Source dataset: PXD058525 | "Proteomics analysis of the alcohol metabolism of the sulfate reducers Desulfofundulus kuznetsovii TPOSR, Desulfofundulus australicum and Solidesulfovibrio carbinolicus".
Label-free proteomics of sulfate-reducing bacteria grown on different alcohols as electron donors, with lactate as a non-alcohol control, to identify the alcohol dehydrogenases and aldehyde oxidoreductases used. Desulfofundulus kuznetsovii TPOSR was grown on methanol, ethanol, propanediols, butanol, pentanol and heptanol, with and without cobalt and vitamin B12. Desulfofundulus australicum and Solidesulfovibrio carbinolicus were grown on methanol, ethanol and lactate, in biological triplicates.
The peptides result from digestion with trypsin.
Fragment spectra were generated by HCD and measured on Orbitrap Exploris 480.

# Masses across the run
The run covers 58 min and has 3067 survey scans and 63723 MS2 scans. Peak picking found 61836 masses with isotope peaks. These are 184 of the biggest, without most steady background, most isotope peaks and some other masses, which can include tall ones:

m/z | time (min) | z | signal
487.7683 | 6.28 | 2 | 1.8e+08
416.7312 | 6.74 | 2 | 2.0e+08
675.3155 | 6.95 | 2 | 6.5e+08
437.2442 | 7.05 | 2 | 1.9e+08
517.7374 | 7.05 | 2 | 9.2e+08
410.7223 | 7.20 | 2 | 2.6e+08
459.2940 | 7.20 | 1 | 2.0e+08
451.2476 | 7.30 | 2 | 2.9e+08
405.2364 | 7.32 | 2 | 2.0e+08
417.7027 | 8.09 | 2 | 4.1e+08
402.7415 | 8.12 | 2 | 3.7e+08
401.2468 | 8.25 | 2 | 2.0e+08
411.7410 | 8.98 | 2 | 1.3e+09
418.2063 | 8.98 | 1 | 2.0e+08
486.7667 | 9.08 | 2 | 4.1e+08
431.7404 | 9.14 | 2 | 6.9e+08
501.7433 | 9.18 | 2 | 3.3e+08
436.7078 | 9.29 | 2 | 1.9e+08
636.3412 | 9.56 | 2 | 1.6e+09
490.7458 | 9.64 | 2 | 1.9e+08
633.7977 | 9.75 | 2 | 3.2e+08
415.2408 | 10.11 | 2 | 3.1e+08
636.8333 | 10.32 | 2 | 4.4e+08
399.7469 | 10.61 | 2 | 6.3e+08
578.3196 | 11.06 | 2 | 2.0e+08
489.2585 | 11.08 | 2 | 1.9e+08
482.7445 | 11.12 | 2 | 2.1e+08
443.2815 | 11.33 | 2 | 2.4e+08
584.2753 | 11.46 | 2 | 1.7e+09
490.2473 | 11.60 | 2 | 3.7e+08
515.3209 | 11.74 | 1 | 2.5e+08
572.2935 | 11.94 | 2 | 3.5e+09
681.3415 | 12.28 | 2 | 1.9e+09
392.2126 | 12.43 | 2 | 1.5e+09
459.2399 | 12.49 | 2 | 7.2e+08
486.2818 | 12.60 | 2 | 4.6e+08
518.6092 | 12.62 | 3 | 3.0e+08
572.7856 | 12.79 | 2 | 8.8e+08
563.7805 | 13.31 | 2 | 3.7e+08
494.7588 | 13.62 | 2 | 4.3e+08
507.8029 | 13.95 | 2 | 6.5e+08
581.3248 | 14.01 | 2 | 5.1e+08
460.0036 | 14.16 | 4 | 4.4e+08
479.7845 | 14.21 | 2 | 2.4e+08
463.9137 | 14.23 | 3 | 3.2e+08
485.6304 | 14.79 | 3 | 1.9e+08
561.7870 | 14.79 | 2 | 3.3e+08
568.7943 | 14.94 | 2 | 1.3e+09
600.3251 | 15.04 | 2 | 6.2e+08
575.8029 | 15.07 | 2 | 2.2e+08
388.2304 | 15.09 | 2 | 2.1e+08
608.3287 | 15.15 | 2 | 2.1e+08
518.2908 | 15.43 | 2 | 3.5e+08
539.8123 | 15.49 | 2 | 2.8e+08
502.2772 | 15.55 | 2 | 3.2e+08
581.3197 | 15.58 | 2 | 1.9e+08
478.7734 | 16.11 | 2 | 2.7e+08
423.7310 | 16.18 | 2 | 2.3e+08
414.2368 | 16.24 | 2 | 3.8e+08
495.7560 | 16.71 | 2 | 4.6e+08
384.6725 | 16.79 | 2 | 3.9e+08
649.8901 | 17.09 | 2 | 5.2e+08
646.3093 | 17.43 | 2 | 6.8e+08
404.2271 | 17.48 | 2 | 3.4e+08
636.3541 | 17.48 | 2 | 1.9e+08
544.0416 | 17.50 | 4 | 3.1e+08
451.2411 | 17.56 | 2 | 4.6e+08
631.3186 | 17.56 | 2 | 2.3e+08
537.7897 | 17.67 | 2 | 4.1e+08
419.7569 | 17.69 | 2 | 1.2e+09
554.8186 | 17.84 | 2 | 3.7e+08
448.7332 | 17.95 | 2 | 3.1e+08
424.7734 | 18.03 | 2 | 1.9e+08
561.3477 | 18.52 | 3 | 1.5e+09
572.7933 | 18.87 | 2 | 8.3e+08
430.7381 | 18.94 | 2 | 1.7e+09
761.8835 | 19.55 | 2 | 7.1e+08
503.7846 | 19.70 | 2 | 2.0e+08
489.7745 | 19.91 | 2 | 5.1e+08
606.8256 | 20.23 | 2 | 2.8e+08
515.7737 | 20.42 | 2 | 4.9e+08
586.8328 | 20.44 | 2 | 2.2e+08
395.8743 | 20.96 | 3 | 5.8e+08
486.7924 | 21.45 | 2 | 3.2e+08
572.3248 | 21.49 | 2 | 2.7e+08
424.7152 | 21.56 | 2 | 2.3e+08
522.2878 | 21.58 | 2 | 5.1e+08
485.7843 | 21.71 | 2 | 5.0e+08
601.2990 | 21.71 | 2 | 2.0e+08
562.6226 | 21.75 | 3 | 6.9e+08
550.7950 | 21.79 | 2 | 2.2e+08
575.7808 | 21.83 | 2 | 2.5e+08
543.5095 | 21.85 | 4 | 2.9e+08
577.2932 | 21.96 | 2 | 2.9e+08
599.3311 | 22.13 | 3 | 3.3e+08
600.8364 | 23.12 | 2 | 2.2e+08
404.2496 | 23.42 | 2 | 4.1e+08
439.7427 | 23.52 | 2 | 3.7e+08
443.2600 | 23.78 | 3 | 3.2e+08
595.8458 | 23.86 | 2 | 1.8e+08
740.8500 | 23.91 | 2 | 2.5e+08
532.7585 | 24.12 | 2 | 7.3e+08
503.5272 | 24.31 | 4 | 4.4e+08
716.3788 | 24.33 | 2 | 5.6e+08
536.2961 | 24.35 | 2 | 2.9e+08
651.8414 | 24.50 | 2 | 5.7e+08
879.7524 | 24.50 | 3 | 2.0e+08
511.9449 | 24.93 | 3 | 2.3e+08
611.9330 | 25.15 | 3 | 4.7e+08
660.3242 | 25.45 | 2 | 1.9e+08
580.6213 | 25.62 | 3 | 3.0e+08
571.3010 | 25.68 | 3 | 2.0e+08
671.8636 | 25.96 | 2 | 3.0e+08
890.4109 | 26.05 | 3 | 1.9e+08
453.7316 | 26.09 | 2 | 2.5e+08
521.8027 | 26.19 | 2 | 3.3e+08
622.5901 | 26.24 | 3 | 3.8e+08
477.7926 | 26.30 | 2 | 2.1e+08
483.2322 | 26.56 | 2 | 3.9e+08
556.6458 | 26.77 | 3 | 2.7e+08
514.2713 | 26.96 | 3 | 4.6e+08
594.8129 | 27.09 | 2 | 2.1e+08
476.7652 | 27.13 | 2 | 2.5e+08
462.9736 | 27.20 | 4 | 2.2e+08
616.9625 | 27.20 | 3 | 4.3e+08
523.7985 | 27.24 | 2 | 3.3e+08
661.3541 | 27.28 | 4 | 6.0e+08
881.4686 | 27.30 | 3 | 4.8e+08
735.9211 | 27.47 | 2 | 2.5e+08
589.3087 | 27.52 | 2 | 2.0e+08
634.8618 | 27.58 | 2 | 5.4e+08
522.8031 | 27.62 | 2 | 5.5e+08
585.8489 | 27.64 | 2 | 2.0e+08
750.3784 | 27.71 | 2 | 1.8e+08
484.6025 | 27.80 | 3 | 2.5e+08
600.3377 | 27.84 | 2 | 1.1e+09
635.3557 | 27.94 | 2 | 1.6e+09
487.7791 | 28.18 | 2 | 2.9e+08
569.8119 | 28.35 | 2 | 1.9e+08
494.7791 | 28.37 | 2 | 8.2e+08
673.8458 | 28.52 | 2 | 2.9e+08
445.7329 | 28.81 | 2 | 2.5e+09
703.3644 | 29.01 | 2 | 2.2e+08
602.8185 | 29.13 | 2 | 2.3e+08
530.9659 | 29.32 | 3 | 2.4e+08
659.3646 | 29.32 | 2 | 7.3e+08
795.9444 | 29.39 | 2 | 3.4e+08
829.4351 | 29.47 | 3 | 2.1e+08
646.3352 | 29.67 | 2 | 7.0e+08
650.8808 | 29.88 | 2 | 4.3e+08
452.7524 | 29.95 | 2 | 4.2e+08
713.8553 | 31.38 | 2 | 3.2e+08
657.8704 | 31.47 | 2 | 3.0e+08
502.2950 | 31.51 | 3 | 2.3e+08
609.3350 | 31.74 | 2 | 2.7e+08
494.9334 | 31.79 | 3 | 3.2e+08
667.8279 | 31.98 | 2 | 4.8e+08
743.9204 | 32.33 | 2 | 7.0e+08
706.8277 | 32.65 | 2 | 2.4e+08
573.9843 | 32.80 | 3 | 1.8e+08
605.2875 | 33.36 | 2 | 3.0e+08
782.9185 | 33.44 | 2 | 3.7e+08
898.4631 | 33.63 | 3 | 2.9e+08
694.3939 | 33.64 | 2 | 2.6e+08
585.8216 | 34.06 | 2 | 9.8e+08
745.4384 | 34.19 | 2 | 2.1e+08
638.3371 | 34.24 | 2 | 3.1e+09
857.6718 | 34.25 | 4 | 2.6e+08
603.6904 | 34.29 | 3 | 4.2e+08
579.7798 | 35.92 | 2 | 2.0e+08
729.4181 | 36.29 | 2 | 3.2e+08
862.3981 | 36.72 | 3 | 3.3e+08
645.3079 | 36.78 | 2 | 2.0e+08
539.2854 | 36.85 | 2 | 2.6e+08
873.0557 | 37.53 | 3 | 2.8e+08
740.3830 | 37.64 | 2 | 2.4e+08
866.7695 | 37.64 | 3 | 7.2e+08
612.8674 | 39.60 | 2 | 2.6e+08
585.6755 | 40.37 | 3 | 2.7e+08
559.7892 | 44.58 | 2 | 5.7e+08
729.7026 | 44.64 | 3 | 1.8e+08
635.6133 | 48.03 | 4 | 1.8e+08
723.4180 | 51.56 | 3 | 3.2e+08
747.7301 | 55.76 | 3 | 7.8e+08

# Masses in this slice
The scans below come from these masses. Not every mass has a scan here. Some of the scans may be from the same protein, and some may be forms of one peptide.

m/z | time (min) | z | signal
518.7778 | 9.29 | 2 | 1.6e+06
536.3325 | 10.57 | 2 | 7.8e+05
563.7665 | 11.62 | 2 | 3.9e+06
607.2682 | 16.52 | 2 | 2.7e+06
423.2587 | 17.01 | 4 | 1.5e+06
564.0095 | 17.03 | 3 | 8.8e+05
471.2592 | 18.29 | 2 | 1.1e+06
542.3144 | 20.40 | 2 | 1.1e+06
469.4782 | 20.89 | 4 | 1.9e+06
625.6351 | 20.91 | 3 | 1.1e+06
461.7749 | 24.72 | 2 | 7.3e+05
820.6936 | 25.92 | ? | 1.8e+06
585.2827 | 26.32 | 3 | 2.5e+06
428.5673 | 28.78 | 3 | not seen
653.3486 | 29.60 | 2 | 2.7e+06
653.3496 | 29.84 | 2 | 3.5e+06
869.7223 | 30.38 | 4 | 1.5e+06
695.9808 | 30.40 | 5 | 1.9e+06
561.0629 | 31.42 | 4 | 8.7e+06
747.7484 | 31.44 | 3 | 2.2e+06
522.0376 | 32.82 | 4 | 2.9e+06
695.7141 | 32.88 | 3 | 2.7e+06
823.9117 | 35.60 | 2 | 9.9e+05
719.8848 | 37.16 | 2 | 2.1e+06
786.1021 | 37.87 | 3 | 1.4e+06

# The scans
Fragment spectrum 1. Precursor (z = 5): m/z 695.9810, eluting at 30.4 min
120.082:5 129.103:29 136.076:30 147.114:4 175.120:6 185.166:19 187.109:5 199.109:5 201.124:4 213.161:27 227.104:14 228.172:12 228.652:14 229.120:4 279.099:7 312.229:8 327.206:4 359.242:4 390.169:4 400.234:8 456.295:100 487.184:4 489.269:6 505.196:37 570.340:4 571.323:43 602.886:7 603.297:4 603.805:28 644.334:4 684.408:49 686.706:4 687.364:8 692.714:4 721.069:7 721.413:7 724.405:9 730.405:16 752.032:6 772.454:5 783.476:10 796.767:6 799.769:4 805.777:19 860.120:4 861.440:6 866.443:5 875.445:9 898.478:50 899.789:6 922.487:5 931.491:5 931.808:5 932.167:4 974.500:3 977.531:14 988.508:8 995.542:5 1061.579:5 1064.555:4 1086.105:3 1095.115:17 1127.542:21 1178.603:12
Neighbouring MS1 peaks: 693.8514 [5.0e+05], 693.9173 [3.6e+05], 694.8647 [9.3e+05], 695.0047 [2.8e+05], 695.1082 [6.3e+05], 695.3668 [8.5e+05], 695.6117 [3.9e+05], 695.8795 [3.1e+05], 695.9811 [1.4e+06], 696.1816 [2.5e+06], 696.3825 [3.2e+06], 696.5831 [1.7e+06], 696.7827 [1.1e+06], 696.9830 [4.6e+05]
Fragment matches:
175.120	y1
359.242	y3
456.295	y4
228.652	y4^2+
571.323	y5
684.408	y6
783.476	y7
1061.579	y9
644.334	y11^2+
213.161	b2
312.229	b3
772.454	b14^2+
692.714	b19^3+
1095.115	b20^2+
730.405	b20^3+
805.777	b22^3+
860.120	b23^3+
898.478	b24^3+
931.491	b25^3+
1086.105	b20-H2O^2+
185.166	a2
199.109	internal-PT
201.124	internal-SL
227.104	internal-PE
228.172	internal-VK
229.120	internal-LD
279.099	internal-YD
390.169	internal-PEY
505.196	internal-PEYD
136.076	imm(Y)
Candidates:
#1 VLVKPPTAELRPNQKDSDSLPEYDVLDPALR - 90%
Another precursor seems to contribute: LVNSPFYGLPQR/2 at m/z 695.89, with b3 327.206, y3 400.234, y5 570.340, y8 977.531, y9 1064.555, y10 1178.603

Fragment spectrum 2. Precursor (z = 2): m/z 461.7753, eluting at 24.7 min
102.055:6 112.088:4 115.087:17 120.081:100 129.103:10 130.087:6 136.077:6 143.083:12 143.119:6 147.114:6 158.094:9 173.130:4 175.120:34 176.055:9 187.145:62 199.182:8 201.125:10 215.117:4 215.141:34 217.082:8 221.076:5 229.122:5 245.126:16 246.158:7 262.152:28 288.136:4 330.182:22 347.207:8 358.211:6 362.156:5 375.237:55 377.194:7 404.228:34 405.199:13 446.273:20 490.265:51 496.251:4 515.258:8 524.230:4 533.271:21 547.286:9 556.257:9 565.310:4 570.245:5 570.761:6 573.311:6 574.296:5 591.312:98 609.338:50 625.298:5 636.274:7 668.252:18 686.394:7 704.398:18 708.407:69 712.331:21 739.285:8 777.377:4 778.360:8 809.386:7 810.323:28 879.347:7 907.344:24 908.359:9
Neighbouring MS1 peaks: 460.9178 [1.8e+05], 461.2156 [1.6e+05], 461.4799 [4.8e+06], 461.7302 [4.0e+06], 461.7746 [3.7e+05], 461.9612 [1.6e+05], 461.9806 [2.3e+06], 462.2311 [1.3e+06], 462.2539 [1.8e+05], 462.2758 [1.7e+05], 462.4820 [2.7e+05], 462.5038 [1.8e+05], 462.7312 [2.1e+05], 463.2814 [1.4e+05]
Fragment matches:
175.120	y1
262.152	y2
375.237	y3
446.273	y4
609.338	y5
708.407	y6
215.141	b2
158.094	y1-NH3
245.126	y2-NH3
358.211	y3-NH3
187.145	a2
112.088	imm(R-NH3)
136.077	imm(Y)
Candidates:
#1 TLVYALSR - 99%

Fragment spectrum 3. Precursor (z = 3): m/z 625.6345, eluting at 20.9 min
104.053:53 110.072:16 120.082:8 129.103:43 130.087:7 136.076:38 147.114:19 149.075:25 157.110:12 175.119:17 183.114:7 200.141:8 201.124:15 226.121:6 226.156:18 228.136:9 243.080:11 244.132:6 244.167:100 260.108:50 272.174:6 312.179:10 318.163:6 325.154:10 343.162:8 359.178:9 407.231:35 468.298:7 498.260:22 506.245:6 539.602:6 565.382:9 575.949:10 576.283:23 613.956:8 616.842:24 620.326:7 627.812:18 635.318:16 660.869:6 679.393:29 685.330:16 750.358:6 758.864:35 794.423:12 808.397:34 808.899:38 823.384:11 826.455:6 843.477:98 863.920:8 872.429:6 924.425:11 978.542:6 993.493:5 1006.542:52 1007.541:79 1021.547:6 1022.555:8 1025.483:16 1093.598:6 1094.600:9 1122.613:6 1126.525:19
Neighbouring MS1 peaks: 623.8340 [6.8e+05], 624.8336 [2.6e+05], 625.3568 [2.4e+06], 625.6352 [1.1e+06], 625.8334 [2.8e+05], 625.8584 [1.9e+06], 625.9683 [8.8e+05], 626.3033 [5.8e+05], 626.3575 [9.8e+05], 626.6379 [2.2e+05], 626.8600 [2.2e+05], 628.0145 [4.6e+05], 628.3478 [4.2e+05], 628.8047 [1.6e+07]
Fragment matches:
175.119	y1
312.179	y2
498.260	y3
635.318	y4
318.163	y4^2+
823.384	y6
924.425	y7
1025.483	y8
1126.525	y9
627.812	y10^2+
685.330	y11^2+
758.864	y12^2+
808.397	y13^2+
872.429	y14^2+
260.108	b2
359.178	b3
506.245	b4
157.110	y1-H2O
750.358	y12-NH3^2+
863.920	y14-NH3^2+
243.080	b2-NH3
104.053	imm(M)
110.072	imm(H)
120.082	imm(F)
808.899	y13^2+ 13C
Candidates:
#1 MQVFDKTTTGMHWHR - 99%
Another precursor seems to contribute: RPVIVYDYPK/2 at m/z 625.36, with y1 147.114, y2 244.167, y3 407.231, b5 565.382, b7 843.477, b8 1006.542, y9 1093.598

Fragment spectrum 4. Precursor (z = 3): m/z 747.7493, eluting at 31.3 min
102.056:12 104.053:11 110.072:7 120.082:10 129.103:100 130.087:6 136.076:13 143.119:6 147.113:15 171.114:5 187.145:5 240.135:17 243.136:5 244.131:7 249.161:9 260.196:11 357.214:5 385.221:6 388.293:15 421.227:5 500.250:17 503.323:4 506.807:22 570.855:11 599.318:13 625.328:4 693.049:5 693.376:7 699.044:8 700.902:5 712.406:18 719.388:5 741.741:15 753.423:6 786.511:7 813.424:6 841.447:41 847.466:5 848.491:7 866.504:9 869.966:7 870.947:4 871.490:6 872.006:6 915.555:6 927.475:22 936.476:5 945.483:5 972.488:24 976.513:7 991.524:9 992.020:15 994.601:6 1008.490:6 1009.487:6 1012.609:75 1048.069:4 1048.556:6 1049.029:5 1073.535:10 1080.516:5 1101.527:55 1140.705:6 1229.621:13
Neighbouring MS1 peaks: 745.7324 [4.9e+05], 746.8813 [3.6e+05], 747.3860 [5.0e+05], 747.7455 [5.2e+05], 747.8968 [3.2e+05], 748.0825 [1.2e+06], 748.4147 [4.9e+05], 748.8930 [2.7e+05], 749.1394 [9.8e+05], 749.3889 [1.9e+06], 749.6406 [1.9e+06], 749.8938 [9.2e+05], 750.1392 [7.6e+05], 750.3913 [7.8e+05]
Fragment matches:
147.113	y1
260.196	y2
388.293	y3
503.323	y4
786.511	y7
915.555	y8
1012.609	y9
506.807	y9^2+
1140.705	y10
570.855	y10^2+
700.902	y12^2+
871.490	y15^2+
385.221	b3
500.250	b4
599.318	b5
712.406	b6
841.447	b7
421.227	b7^2+
972.488	b8
1101.527	b9
1229.621	b10
813.424	b14^2+
869.966	b15^2+
927.475	b16^2+
991.524	b17^2+
1048.069	b18^2+
129.103	y1-H2O
130.087	y1-NH3
994.601	y9-H2O
1073.535	a9
741.741	prec-H2O^3+
143.119	internal-GL-CO
171.114	internal-GL
243.136	internal-LE
244.131	internal-DK
357.214	internal-IDK
102.056	imm(E)
104.053	imm(M)
992.020	b17^2+ 13C
Candidates:
#1 RIDDVLEMEKPEGLIDKLK - 99%

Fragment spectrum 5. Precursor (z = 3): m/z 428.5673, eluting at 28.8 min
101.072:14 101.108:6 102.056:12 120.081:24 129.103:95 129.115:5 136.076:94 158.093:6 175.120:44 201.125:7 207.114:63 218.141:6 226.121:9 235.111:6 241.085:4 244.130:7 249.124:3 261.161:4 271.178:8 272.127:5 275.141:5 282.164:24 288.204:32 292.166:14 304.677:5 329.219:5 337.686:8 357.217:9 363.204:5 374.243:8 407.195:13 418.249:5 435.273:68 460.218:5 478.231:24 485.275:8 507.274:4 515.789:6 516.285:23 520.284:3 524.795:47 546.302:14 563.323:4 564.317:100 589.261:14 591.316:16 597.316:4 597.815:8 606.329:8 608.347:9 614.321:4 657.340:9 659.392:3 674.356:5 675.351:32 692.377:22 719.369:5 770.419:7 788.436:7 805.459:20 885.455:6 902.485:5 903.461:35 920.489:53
Fragment matches:
175.120	y1
288.204	y2
435.273	y3
218.141	y3^2+
564.317	y4
692.377	y5
805.459	y6
920.489	y7
524.795	y8^2+
606.329	y9^2+
235.111	b2
363.204	b3
478.231	b4
591.316	b5
719.369	b6
158.093	y1-NH3
271.178	y2-NH3
418.249	y3-NH3
546.302	y4-H2O
675.351	y5-NH3
337.686	y5-H2O^2+
788.436	y6-NH3
902.485	y7-H2O
903.461	y7-NH3
515.789	y8-H2O^2+
516.285	y8-NH3^2+
597.316	y9-H2O^2+
597.815	y9-NH3^2+
460.218	b4-H2O
207.114	a2
563.323	a5
244.130	internal-KD
261.161	internal-FL
292.166	internal-YK
357.217	internal-KDL
407.195	internal-YKD
485.275	internal-KDLQ
101.072	imm(Q)
101.108	imm(K)
102.056	imm(E)
120.081	imm(F)
129.115	imm(R)
136.076	imm(Y)
Candidates:
#1 AYKDLQEFLR at M+1 - 99%

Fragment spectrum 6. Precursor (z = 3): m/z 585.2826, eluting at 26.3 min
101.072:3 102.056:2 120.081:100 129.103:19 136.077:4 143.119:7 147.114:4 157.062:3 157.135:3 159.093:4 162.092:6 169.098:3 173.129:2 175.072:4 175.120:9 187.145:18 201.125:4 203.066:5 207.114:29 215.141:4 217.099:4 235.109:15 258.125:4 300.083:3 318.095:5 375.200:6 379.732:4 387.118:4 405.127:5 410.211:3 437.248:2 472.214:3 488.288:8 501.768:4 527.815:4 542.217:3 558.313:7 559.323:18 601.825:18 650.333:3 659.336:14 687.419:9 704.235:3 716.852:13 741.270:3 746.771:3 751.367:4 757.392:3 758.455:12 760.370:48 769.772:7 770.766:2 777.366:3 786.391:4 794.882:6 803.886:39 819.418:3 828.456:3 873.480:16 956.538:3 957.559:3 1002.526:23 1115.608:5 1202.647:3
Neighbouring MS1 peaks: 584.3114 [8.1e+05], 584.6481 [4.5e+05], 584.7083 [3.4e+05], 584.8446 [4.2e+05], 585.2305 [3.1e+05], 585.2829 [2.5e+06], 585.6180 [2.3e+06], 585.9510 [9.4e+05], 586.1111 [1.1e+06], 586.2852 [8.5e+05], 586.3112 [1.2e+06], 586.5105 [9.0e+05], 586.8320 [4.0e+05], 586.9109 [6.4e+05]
Fragment matches:
175.120	y1
375.200	y3
488.288	y4
559.323	y5
687.419	y6
758.455	y7
379.732	y7^2+
873.480	y8
437.248	y8^2+
1002.526	y9
501.768	y9^2+
1115.608	y10
558.313	y10^2+
1202.647	y11
601.825	y11^2+
659.336	y12^2+
716.852	y13^2+
760.370	y14^2+
803.886	y15^2+
235.109	b2
650.333	y12-H2O^2+
751.367	y14-H2O^2+
794.882	y15-H2O^2+
217.099	b2-H2O
207.114	a2
157.062	internal-SS-H2O
173.129	internal-SL-CO
175.072	internal-SS
201.125	internal-SL
203.066	internal-SD
300.083	internal-SDD-H2O
318.095	internal-SDD
405.127	internal-SSDD
102.056	imm(E)
120.081	imm(F)
Candidates:
#1 FSSDDSLEDAKALAER - 99%

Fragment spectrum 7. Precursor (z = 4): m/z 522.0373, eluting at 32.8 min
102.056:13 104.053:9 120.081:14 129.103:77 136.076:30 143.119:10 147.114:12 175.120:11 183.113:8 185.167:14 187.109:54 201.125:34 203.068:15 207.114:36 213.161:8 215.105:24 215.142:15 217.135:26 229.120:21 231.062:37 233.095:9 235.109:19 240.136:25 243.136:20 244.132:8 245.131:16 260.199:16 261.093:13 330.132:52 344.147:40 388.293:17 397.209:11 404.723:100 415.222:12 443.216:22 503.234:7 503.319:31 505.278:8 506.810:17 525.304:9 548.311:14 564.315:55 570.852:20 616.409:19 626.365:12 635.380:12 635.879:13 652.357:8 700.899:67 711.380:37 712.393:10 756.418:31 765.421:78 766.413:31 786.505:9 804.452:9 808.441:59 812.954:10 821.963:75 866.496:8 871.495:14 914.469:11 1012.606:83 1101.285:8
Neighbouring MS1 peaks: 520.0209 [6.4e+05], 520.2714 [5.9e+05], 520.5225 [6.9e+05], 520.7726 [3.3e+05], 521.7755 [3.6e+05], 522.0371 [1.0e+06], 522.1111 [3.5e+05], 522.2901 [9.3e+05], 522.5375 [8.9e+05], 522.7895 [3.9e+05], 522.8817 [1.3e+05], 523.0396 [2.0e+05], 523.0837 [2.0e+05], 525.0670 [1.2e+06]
Against scan 4, this peptide measures about 156.11 Da lighter. Recurring here: that scan's y3, y4, y7, y9, y9^2+, y10^2+, y12^2+ and y15^2+. Shifted by that mass: scan 4's b3 to 229.120 (b2 here), b4 to 344.147 (b3 here), b5 to 443.216 (b4 here).
Fragment matches:
147.114	y1
260.199	y2
388.293	y3
503.319	y4
616.409	y5
786.505	y7
1012.606	y9
506.810	y9^2+
570.852	y10^2+
635.380	y11^2+
700.899	y12^2+
765.421	y13^2+
821.963	y14^2+
548.311	y14^3+
871.495	y15^2+
229.120	b2
344.147	b3
443.216	b4
129.103	y1-H2O
626.365	y11-H2O^2+
756.418	y13-H2O^2+
812.954	y14-H2O^2+
201.125	a2
415.222	a4
185.167	internal-VL-CO
187.109	internal-DV-CO
203.068	internal-DD-CO
213.161	internal-VL
215.105	internal-DV
215.142	internal-LE-CO
231.062	internal-DD
233.095	internal-EM-CO
243.136	internal-LE
244.132	internal-DK
261.093	internal-EM
330.132	internal-DDV
397.209	internal-PEGL
102.056	imm(E)
104.053	imm(M)
635.879	y11^2+ 13C
Candidates:
#1 IDDVLEMEKPEGLIDKLK - 99%

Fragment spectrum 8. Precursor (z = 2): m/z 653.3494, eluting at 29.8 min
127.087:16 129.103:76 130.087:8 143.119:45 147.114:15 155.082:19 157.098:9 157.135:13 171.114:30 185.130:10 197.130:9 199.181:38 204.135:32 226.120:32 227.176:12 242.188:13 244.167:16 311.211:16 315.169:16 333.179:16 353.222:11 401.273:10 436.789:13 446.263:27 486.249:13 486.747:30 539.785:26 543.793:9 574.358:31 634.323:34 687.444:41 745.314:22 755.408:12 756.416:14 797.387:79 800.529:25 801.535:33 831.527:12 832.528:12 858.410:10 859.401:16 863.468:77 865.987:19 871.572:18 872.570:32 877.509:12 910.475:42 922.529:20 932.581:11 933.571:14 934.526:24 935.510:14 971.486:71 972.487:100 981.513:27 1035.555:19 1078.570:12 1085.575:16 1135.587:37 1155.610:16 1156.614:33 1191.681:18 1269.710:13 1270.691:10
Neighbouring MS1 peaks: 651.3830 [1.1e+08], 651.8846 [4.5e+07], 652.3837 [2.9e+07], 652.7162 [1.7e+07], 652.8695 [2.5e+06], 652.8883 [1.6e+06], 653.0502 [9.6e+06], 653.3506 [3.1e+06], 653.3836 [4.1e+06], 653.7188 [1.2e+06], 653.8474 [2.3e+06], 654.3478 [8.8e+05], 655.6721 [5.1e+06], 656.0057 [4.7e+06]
Fragment matches:
147.114	y1
244.167	y2
634.323	y5
797.387	y6
910.475	y7
981.513	y8
1078.570	y9
539.785	y9^2+
1135.587	y10
171.114	b2
129.103	y1-H2O
130.087	y1-NH3
143.119	a2
226.120	internal-GPA
Candidates:
#1 AVGPALYFENPK - 99%
Another precursor seems to contribute: IIGRDAETDLALLKIEGK/3 at m/z 652.38, with y2 204.135, b2 227.176, y3 333.179, y4 446.263, y5 574.358, y6 687.444, b7 755.408, y7 800.529, y8 871.572, b9 971.486, b11 1155.610

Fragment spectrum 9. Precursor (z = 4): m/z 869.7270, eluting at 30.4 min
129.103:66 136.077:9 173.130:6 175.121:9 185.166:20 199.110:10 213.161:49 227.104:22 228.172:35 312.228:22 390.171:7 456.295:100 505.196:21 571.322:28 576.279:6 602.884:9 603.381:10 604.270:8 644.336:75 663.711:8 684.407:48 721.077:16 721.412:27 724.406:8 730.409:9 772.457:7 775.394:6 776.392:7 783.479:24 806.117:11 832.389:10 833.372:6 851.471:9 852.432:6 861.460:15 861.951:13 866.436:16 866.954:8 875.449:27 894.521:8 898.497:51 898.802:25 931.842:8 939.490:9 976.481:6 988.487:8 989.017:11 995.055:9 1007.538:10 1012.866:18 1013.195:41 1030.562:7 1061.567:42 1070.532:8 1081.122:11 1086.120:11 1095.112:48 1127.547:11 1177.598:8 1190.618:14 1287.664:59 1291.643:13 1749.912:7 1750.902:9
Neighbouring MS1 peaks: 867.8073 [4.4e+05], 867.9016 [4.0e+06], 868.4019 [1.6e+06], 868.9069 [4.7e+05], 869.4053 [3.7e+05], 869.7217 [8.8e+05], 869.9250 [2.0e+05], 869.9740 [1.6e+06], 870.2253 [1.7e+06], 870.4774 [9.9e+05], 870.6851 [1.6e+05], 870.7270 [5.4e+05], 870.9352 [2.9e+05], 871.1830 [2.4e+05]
Same neutral mass as scan 1, at another charge and at about the same time. The peaks in common include that scan's b20^3+, y1, y4, y5, y6, y7, y9 and y11^2+.
Fragment matches:
175.121	y1
456.295	y4
571.322	y5
684.407	y6
783.479	y7
898.497	y8
1061.567	y9
1190.618	y10
1287.664	y11
644.336	y11^2+
1012.866	y27^3+
213.161	b2
312.228	b3
602.884	b11^2+
772.457	b14^2+
995.055	b18^2+
663.711	b18^3+
1095.112	b20^2+
730.409	b20^3+
1007.538	b27^3+
1127.547	y20-H2O^2+
1086.120	b20-H2O^2+
185.166	a2
199.110	internal-PT
227.104	internal-PE
228.172	internal-VK
390.171	internal-PEY
505.196	internal-PEYD
604.270	internal-PEYDV
136.077	imm(Y)
603.381	b11^2+ 13C
1013.195	y27^3+ 13C
Candidates:
#1 VLVKPPTAELRPNQKDSDSLPEYDVLDPALR - 99%

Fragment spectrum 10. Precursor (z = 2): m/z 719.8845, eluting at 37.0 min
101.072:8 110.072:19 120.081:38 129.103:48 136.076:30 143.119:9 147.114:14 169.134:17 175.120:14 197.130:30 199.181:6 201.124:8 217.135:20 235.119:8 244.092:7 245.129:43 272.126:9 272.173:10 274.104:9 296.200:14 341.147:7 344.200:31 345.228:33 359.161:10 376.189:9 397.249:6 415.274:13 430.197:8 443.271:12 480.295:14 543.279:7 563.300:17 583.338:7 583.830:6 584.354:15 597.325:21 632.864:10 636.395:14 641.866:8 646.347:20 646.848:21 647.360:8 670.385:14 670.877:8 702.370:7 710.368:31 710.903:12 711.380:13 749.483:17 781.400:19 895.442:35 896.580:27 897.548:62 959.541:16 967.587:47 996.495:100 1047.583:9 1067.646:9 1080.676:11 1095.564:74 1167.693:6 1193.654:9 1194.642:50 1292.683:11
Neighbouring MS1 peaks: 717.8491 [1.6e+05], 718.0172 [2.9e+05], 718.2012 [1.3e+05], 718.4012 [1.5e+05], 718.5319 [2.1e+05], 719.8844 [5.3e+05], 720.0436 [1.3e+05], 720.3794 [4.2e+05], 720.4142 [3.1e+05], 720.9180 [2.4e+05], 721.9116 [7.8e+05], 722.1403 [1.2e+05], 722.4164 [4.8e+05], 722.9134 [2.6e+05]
Fragment matches:
175.120	y1
272.173	y2
563.300	y5
710.368	y6
781.400	y7
895.442	y8
996.495	y9
1095.564	y10
1194.642	y11
646.347	y12^2+
245.129	b2
344.200	b3
443.271	b4
711.380	b7-H2O
217.135	a2
415.274	a4
169.134	internal-PV-CO
197.130	internal-PV
201.124	internal-VT
296.200	internal-PVV
397.249	internal-PVVT
120.081	imm(F)
646.848	y12^2+ 13C
Candidates:
#1 FPVVTNAFGSFPR - 99%

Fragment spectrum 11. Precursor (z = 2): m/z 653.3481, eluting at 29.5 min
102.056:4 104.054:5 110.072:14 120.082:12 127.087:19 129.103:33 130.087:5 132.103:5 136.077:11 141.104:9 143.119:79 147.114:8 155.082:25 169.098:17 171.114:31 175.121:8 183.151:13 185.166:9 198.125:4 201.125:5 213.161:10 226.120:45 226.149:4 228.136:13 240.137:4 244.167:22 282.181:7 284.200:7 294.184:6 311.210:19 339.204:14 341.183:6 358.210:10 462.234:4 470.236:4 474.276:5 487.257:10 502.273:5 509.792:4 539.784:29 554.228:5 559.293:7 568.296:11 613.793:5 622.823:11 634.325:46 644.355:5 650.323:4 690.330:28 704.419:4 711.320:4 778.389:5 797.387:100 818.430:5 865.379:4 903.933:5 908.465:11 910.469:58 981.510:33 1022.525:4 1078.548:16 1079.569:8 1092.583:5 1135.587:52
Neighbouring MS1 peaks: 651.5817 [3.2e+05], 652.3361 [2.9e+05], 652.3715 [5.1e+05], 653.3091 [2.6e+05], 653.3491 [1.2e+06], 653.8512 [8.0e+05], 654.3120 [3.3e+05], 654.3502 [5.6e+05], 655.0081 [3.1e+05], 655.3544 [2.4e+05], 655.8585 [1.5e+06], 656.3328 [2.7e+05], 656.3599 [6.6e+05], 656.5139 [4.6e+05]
The same precursor as scan 8 and at about the same time. Shared peaks include that scan's y1, y2, y5, y6, y7, y8, y9^2+ and y10.
Fragment matches:
147.114	y1
244.167	y2
358.210	y3
487.257	y4
634.325	y5
797.387	y6
910.469	y7
981.510	y8
539.784	y9^2+
1135.587	y10
568.296	y10^2+
171.114	b2
228.136	b3
129.103	y1-H2O
130.087	y1-NH3
341.183	y3-NH3
559.293	y10-H2O^2+
143.119	a2
127.087	internal-GP-CO
141.104	internal-PA-CO
155.082	internal-GP
169.098	internal-PA
226.120	internal-GPA
282.181	internal-PAL
339.204	internal-GPAL
554.228	internal-YFEN
102.056	imm(E)
120.082	imm(F)
136.077	imm(Y)
Candidates:
#1 AVGPALYFENPK - 99%

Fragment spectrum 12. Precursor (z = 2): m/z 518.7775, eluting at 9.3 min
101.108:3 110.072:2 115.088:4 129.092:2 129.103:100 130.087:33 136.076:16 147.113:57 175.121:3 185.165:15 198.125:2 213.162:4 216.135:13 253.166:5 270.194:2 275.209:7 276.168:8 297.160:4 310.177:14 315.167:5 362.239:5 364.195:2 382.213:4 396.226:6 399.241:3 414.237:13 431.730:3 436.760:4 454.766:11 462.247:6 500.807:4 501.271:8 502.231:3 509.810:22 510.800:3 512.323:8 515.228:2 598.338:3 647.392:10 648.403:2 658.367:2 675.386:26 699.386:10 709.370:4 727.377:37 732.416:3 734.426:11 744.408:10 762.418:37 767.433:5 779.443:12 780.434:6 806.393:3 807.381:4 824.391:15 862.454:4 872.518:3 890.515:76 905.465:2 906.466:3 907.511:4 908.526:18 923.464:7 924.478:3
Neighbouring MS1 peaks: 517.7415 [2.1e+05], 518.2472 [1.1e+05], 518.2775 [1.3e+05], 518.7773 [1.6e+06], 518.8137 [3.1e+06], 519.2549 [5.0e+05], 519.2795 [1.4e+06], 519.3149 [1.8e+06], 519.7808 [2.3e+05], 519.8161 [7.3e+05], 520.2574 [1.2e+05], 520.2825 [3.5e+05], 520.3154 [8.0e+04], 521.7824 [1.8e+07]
Fragment matches:
147.113	y1
310.177	y2
709.370	y5
824.391	y6
923.464	y7
213.162	b2
598.338	b5
727.377	b6
364.195	b6^2+
129.103	y1-H2O
130.087	y1-NH3
806.393	y6-H2O
807.381	y6-NH3
905.465	y7-H2O
185.165	a2
699.386	a6
515.228	internal-DRNE
101.108	imm(K)
136.076	imm(Y)
Candidates:
#1 LVDRNEYK - 99%
Another precursor seems to contribute: IRELYSKK/2 at m/z 518.81, with b2 270.194, y2 275.209, y3 362.239, b4 512.323, b5 675.386, b6 762.418, y6 767.433, b7 890.515

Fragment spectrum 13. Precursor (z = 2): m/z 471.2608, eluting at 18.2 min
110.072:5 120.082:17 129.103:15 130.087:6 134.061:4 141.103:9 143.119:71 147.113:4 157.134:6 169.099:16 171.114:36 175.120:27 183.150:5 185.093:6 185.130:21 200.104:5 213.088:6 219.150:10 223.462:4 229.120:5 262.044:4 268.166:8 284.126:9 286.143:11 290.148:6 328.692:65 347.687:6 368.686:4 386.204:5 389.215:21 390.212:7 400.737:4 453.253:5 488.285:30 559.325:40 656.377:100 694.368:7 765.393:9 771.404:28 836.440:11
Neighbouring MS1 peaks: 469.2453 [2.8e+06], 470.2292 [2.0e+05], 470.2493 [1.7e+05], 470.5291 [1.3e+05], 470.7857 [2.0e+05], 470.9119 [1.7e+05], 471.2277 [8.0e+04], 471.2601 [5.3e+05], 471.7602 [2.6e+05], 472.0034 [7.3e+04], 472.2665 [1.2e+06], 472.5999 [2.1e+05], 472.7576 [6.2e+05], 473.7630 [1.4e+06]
Fragment matches:
175.120	y1
290.148	y2
389.215	y3
488.285	y4
559.325	y5
656.377	y6
328.692	y6^2+
771.404	y7
386.204	y7^2+
171.114	b2
286.143	b3
143.119	a2
141.103	internal-PA-CO
169.099	internal-PA
185.093	internal-DP-CO
213.088	internal-DP
229.120	internal-LD
268.166	internal-PAV
284.126	internal-DPA
Candidates:
#1 GLDPAVVDR - 99%

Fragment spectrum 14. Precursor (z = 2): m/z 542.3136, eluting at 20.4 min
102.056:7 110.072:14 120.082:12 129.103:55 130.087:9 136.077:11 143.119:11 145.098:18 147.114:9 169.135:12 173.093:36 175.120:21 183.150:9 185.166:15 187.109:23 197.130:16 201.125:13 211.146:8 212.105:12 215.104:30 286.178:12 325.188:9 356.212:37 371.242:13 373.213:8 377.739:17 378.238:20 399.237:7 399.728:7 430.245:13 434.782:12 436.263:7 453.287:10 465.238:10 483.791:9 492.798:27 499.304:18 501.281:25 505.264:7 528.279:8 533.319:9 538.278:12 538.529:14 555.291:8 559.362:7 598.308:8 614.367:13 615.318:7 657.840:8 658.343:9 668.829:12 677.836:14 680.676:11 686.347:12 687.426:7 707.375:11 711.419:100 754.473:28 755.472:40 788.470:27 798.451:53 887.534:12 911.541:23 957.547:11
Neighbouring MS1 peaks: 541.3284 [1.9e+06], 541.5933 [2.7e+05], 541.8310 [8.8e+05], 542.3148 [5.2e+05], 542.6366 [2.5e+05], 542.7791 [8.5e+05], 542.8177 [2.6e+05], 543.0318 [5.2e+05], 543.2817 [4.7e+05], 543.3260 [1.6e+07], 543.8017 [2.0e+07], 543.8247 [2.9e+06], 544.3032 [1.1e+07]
Fragment matches:
175.120	y1
430.245	y4
501.281	y5
614.367	y6
711.419	y7
356.212	y7^2+
798.451	y8
399.728	y8^2+
911.541	y9
173.093	b2
286.178	b3
373.213	b4
145.098	a2
Candidates:
#1 TALSPLASPAR - 99%

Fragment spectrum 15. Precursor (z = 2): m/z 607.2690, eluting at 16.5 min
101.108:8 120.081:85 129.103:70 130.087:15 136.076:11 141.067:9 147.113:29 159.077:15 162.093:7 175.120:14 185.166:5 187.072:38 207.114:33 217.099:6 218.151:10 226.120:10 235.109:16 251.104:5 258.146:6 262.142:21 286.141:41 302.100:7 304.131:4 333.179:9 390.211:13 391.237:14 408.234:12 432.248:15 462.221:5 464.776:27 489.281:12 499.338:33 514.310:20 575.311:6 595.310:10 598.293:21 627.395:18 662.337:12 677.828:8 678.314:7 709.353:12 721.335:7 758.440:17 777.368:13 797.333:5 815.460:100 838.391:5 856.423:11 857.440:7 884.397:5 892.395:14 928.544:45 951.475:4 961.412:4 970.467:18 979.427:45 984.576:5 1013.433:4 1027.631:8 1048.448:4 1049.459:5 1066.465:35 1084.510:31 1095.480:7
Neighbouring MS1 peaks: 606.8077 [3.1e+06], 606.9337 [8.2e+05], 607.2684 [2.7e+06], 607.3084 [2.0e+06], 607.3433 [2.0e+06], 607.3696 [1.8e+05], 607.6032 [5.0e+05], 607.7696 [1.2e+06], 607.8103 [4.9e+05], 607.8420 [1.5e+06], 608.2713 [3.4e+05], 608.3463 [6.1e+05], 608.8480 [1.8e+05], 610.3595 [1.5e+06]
Against scan 6, this peptide measures about 540.30 Da lighter. Recurring here: that scan's b2. Shifted by that mass: that scan's y6 to 147.113 (y1 here), y7 to 218.151 (y2 here), y8 to 333.179 (y3 here), y9 to 462.221 (y4 here), y10 to 575.311 (y5 here).
Fragment matches:
147.113	y1
218.151	y2
333.179	y3
462.221	y4
575.311	y5
662.337	y6
777.368	y7
892.395	y8
979.427	y9
1066.465	y10
235.109	b2
129.103	y1-H2O
130.087	y1-NH3
961.412	y9-H2O
1048.448	y10-H2O
217.099	b2-H2O
304.131	b3-H2O
207.114	a2
101.108	imm(K)
120.081	imm(F)
1049.459	y10-H2O 13C
Candidates:
#1 FSSDDSLEDAK - 99%
Another precursor seems to contribute: KNNFNYGLDK/2 at m/z 606.81, with y2 262.142, y4 432.248, y5 595.310, y6 709.353, b7 838.391, y7 856.423, b8 951.475, y8 970.467, y9 1084.510

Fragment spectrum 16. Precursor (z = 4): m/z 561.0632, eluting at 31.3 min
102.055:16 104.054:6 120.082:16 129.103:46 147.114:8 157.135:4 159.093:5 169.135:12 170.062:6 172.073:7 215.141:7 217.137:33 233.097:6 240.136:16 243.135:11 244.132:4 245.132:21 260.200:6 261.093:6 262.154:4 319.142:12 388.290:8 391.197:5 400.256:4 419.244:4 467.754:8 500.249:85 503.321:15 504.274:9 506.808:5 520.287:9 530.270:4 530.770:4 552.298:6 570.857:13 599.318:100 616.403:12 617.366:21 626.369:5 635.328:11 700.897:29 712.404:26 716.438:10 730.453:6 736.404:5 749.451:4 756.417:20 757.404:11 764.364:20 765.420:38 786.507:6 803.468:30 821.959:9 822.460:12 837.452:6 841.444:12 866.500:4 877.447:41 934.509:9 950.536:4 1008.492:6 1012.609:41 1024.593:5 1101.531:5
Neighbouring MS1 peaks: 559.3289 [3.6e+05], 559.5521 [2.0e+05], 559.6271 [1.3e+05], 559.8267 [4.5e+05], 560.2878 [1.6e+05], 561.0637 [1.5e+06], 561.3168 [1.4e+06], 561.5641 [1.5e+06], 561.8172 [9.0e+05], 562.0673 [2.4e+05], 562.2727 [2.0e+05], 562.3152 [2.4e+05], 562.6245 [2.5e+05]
The same neutral mass as scan 4, in a different charge state and at about the same time. Recurring here: that scan's y2, y3, y4, y7, y9, y9^2+, y10^2+ and y12^2+.
Fragment matches:
147.114	y1
260.200	y2
388.290	y3
503.321	y4
616.403	y5
786.507	y7
1012.609	y9
506.808	y9^2+
570.857	y10^2+
700.897	y12^2+
765.420	y13^2+
821.959	y14^2+
500.249	b4
599.318	b5
712.404	b6
841.444	b7
1101.531	b9
129.103	y1-H2O
626.369	y11-H2O^2+
756.417	y13-H2O^2+
215.141	internal-LE-CO
233.097	internal-EM-CO
243.135	internal-LE
244.132	internal-DK
261.093	internal-EM
102.055	imm(E)
104.054	imm(M)
822.460	y14^2+ 13C
Candidates:
#1 RIDDVLEMEKPEGLIDKLK - 99%
Another precursor seems to contribute: NGFSVILESR/2 at m/z 561.31, with b2 172.073, y2 262.154, b3 319.142, y3 391.197, y5 617.366, y6 716.438, y7 803.468, y8 950.536

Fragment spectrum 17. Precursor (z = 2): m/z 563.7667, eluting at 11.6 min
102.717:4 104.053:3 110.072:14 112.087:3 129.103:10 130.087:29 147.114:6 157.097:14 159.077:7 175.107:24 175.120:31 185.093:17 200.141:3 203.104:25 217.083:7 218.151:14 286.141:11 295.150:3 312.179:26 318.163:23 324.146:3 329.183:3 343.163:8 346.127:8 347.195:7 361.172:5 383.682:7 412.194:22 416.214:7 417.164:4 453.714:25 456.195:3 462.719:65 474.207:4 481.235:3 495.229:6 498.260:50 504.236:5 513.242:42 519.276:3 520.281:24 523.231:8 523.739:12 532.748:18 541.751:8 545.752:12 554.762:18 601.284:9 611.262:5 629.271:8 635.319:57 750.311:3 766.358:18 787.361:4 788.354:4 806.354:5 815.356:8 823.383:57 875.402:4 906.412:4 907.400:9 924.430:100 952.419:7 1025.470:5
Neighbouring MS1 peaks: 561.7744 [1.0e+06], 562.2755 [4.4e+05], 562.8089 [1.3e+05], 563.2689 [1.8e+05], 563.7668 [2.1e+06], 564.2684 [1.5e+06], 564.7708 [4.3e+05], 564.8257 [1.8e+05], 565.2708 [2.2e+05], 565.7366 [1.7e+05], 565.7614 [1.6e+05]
Relative to scan 3, the neutral mass is about 748.36 Da lighter. Recurring here: scan 3's y1, y2, y3, y4, y4^2+, y6, y7 and y8.
Fragment matches:
175.120	y1
312.179	y2
498.260	y3
635.319	y4
318.163	y4^2+
766.358	y5
383.682	y5^2+
823.383	y6
412.194	y6^2+
924.430	y7
462.719	y7^2+
1025.470	y8
513.242	y8^2+
203.104	b2
361.172	b4
629.271	b6
815.356	b7
952.419	b8
295.150	y2-NH3
481.235	y3-NH3
806.354	y6-NH3
906.412	y7-H2O
907.400	y7-NH3
453.714	y7-H2O^2+
504.236	y8-H2O^2+
185.093	b2-H2O
286.141	b3-H2O
343.163	b4-H2O
474.207	b5-H2O
611.262	b6-H2O
175.107	a2
787.361	a7
554.762	prec-H2O^2+
159.077	internal-TG
324.146	internal-HW
104.053	imm(M)
110.072	imm(H)
112.087	imm(R-NH3)
Candidates:
#1 TTTGMHWHR - 99%

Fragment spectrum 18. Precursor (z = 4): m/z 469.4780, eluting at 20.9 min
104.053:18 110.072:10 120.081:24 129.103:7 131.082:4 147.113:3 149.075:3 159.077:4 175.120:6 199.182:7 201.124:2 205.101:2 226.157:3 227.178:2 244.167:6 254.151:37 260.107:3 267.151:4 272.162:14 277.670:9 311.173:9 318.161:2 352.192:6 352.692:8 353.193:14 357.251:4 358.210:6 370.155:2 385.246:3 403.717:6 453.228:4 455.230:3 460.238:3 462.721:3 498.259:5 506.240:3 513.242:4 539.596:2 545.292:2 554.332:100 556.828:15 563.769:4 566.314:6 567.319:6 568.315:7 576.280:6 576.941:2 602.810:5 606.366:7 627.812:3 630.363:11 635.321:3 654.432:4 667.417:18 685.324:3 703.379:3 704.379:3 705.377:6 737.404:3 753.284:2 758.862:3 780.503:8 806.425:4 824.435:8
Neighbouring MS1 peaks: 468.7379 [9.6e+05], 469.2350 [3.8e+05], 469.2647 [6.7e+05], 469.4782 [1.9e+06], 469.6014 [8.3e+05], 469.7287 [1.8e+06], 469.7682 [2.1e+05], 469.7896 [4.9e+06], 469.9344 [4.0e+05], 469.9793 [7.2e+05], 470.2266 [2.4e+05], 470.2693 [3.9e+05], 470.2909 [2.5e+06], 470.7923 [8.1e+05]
Same neutral mass as scan 3, in a different charge state and at about the same time. Recurring here: that scan's b4, y1, y3, y4, y4^2+, y10^2+, y11^2+ and y12^2+.
Fragment matches:
175.120	y1
498.259	y3
635.321	y4
318.161	y4^2+
462.721	y7^2+
513.242	y8^2+
563.769	y9^2+
627.812	y10^2+
685.324	y11^2+
758.862	y12^2+
260.107	b2
506.240	b4
104.053	imm(M)
110.072	imm(H)
120.081	imm(F)
Candidates:
#1 MQVFDKTTTGMHWHR - 99%
Another precursor seems to contribute: GTLIPVNPK/2 at m/z 469.79, with y1 147.113, b2 159.077, y2 244.167, b3 272.162, y3 358.210, b4 385.246, y5 554.332, y6 667.417, y7 780.503

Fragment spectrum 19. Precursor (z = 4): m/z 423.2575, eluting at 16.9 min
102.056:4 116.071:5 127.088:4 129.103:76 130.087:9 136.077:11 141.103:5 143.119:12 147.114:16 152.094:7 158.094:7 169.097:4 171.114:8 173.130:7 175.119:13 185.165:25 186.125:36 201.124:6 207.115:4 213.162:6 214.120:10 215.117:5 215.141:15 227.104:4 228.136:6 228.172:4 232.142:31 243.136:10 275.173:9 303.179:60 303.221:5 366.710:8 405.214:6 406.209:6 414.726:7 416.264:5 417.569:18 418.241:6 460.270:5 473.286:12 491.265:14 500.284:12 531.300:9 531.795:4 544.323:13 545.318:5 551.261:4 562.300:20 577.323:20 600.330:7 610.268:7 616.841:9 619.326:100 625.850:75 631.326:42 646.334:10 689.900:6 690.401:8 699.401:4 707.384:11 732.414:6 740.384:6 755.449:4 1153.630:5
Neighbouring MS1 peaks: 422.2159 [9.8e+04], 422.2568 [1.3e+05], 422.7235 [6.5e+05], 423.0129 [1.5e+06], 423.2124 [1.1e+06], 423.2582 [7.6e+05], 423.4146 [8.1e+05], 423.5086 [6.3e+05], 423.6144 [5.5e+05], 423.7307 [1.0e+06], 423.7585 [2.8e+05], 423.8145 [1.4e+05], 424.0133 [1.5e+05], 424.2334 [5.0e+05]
Fragment matches:
147.114	y1
275.173	y2
755.449	y6
1153.630	y10
577.323	y10^2+
625.850	y11^2+
417.569	y11^3+
689.900	y12^2+
460.270	y12^3+
213.162	b2
129.103	y1-H2O
130.087	y1-NH3
616.841	y11-H2O^2+
185.165	a2
102.056	imm(E)
690.401	y12^2+ 13C
Candidates:
#1 VLVKPPTAELRPNQK - 99%

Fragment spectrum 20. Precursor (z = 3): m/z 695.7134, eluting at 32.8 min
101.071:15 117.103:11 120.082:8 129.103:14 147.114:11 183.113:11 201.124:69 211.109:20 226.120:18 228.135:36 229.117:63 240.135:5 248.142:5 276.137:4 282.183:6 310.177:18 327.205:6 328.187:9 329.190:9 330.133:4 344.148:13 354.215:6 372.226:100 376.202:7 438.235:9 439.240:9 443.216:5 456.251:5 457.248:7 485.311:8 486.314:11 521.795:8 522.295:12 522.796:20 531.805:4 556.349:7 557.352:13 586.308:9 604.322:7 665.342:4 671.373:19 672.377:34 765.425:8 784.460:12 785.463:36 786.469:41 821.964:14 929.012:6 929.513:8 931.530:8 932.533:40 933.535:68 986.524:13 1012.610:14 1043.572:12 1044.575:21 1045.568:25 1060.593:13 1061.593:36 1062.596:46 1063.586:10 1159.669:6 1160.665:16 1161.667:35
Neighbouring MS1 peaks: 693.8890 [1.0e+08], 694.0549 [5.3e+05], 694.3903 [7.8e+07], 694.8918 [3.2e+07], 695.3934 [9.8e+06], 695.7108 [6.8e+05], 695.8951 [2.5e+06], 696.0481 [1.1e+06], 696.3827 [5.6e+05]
The same neutral mass as scan 7, in a different charge state and at about the same time. The peaks in common include scan 7's b2, b3, b4, y1, y9, y13^2+ and y14^2+.
Fragment matches:
147.114	y1
1012.610	y9
765.425	y13^2+
821.964	y14^2+
929.012	y16^2+
986.524	y17^2+
229.117	b2
344.148	b3
443.216	b4
129.103	y1-H2O
485.311	y4-H2O
211.109	b2-H2O
201.124	a2
328.187	internal-DVL
330.133	internal-DDV
929.513	y16^2+ 13C
Candidates:
#1 IDDVLEMEKPEGLIDKLK - 90%

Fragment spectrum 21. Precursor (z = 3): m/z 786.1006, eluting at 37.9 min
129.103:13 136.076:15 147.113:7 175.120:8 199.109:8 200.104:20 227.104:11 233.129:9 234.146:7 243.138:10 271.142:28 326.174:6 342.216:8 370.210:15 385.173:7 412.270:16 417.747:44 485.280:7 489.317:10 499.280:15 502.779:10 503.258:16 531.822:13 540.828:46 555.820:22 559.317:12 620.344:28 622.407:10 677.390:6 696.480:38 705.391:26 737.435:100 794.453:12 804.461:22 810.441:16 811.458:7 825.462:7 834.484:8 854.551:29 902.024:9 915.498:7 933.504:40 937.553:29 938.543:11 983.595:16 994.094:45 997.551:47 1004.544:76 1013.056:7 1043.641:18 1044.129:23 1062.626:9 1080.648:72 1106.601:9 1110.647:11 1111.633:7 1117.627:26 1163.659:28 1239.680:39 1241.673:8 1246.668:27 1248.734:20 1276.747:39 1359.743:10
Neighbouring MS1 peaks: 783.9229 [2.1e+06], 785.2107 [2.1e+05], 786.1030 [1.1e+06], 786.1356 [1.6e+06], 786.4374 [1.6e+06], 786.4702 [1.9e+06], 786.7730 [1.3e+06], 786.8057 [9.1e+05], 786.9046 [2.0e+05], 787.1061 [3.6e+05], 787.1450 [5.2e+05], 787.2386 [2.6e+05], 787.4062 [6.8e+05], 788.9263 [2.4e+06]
Fragment matches:
147.113	y1
234.146	y2
489.317	y4
705.391	y6
804.461	y7
933.504	y8
1004.544	y9
502.779	y9^2+
1117.627	y10
559.317	y10^2+
1246.668	y11
1359.743	y12
810.441	y14^2+
412.270	b4
622.407	b6
737.435	b7
834.484	b8
417.747	b8^2+
997.551	b9
499.280	b9^2+
555.820	b10^2+
1239.680	b11
620.344	b11^2+
129.103	y1-H2O
915.498	y8-H2O
326.174	internal-PLD
136.076	imm(Y)
Candidates:
#1 RIAAPLDPYLEIAEVTDRVSK - 90%
Another precursor seems to contribute: GAAAVLADRPLAGLPEGTPVLLVR/3 at m/z 786.14, with y1 175.120, b3 200.104, b4 271.142, b5 370.210, y6 696.480, b9 825.462, y8 854.551, y9 983.595, y10 1080.648, b13 1163.659, b14 1276.747

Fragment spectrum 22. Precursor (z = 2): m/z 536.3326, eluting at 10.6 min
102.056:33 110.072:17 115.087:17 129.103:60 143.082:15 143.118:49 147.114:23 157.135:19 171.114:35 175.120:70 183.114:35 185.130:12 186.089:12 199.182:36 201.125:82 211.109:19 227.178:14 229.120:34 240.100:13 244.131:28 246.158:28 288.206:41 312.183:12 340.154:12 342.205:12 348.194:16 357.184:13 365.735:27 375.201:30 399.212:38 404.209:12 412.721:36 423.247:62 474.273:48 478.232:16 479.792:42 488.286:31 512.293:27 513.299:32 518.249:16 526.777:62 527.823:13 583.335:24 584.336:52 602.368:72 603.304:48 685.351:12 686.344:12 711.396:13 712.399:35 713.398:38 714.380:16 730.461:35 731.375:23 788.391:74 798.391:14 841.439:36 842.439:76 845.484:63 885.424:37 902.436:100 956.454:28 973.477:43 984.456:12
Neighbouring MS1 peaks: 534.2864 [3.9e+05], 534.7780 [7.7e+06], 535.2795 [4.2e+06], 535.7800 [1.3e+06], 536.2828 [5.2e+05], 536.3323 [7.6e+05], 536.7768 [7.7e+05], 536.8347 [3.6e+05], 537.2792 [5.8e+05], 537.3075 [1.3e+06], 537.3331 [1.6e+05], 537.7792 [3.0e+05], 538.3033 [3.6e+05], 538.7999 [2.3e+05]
Fragment matches:
175.120	y1
288.206	y2
474.273	y4
602.368	y5
730.461	y6
365.735	y6^2+
845.484	y7
423.247	y7^2+
479.792	y8^2+
227.178	b2
342.205	b3
199.182	a2
527.823	prec-NH3^2+
102.056	imm(E)
Candidates:
#1 LLDKKGELR - 98%

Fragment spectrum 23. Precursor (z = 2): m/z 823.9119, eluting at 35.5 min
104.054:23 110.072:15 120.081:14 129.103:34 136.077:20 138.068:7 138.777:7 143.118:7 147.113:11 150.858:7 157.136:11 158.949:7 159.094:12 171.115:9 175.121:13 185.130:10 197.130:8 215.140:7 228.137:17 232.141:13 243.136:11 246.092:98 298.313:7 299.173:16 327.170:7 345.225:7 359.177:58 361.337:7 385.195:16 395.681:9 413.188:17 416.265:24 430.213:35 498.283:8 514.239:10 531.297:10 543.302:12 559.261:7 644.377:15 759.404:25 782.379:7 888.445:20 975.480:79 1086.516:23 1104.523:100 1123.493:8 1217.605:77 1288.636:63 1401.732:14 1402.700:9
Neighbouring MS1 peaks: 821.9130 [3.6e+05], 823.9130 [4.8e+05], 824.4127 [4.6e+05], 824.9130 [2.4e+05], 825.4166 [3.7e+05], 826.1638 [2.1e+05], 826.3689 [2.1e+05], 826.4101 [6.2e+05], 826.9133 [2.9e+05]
Fragment matches:
175.121	y1
232.141	y2
345.225	y3
416.265	y4
531.297	y5
644.377	y6
759.404	y7
888.445	y8
975.480	y9
1104.523	y10
1217.605	y11
1288.636	y12
1401.732	y13
246.092	b2
359.177	b3
430.213	b4
543.302	b5
1086.516	y10-H2O
413.188	b4-NH3
143.118	internal-LG-CO
157.136	internal-LA-CO
171.115	internal-LG
185.130	internal-LA
215.140	internal-LE-CO
228.137	internal-NL
243.136	internal-LE
299.173	internal-NLA
104.054	imm(M)
Candidates:
#1 MNLALESEDLDALGR - 99%

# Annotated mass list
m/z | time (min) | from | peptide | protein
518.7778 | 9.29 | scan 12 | LVDRNEYK | nadE
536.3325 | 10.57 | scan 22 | LLDKKGELR | Menaquinone biosynthesis decarboxylase (A0A4P6HLL4)
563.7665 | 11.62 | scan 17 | TTTGMHWHR | Menaquinone biosynthesis decarboxylase (A0A4P6HLL4)
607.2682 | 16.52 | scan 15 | FSSDDSLEDAK | nadE
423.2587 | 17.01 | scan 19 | VLVKPPTAELRPNQK | nadE
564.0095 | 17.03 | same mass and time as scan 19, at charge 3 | VLVKPPTAELRPNQK | nadE
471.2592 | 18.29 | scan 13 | GLDPAVVDR | nadE
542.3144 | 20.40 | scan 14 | TALSPLASPAR | nadE
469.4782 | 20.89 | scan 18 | MQVFDKTTTGMHWHR | Menaquinone biosynthesis decarboxylase (A0A4P6HLL4)
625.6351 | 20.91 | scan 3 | MQVFDKTTTGMHWHR | Menaquinone biosynthesis decarboxylase (A0A4P6HLL4)
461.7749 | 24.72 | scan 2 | TLVYALSR | nadE
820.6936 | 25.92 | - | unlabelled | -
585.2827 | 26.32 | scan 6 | FSSDDSLEDAKALAER | nadE
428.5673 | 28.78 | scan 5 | AYKDLQEFLR at M+1 | Menaquinone biosynthesis decarboxylase (A0A4P6HLL4)
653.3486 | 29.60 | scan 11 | AVGPALYFENPK | Menaquinone biosynthesis decarboxylase (A0A4P6HLL4)
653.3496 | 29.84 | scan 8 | AVGPALYFENPK | Menaquinone biosynthesis decarboxylase (A0A4P6HLL4)
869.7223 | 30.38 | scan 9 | VLVKPPTAELRPNQKDSDSLPEYDVLDPALR | nadE
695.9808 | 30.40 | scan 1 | VLVKPPTAELRPNQKDSDSLPEYDVLDPALR | nadE
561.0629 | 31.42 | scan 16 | RIDDVLEMEKPEGLIDKLK | Menaquinone biosynthesis decarboxylase (A0A4P6HLL4)
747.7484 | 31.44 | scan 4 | RIDDVLEMEKPEGLIDKLK | Menaquinone biosynthesis decarboxylase (A0A4P6HLL4)
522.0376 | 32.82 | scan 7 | IDDVLEMEKPEGLIDKLK | Menaquinone biosynthesis decarboxylase (A0A4P6HLL4)
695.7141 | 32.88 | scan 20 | IDDVLEMEKPEGLIDKLK | Menaquinone biosynthesis decarboxylase (A0A4P6HLL4)
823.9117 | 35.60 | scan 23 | MNLALESEDLDALGR | Menaquinone biosynthesis decarboxylase (A0A4P6HLL4)
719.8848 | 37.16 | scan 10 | FPVVTNAFGSFPR | Menaquinone biosynthesis decarboxylase (A0A4P6HLL4)
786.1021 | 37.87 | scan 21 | RIAAPLDPYLEIAEVTDRVSK | Menaquinone biosynthesis decarboxylase (A0A4P6HLL4)

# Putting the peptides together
- Scans 1, 2, 6, 9, 12, 13, 14, 15 and 19: 8 peptides of Glutamine-dependent NAD(+) synthetase (nadE, A0A4P6HKA6, Solidesulfovibrio carbinolicus). These scans cover residues 271-281, 354-369, 459-466, 481-511, 527-535 and 539-546 of its 583 residues.
- Scans 3, 4, 5, 7, 8, 10, 11, 16, 17, 18, 20, 21, 22 and 23: 10 peptides of Menaquinone biosynthesis decarboxylase (C3Y92_10255, A0A4P6HLL4, Solidesulfovibrio carbinolicus). These scans cover residues 2-53, 57-103 and 175-189 of its 481 residues.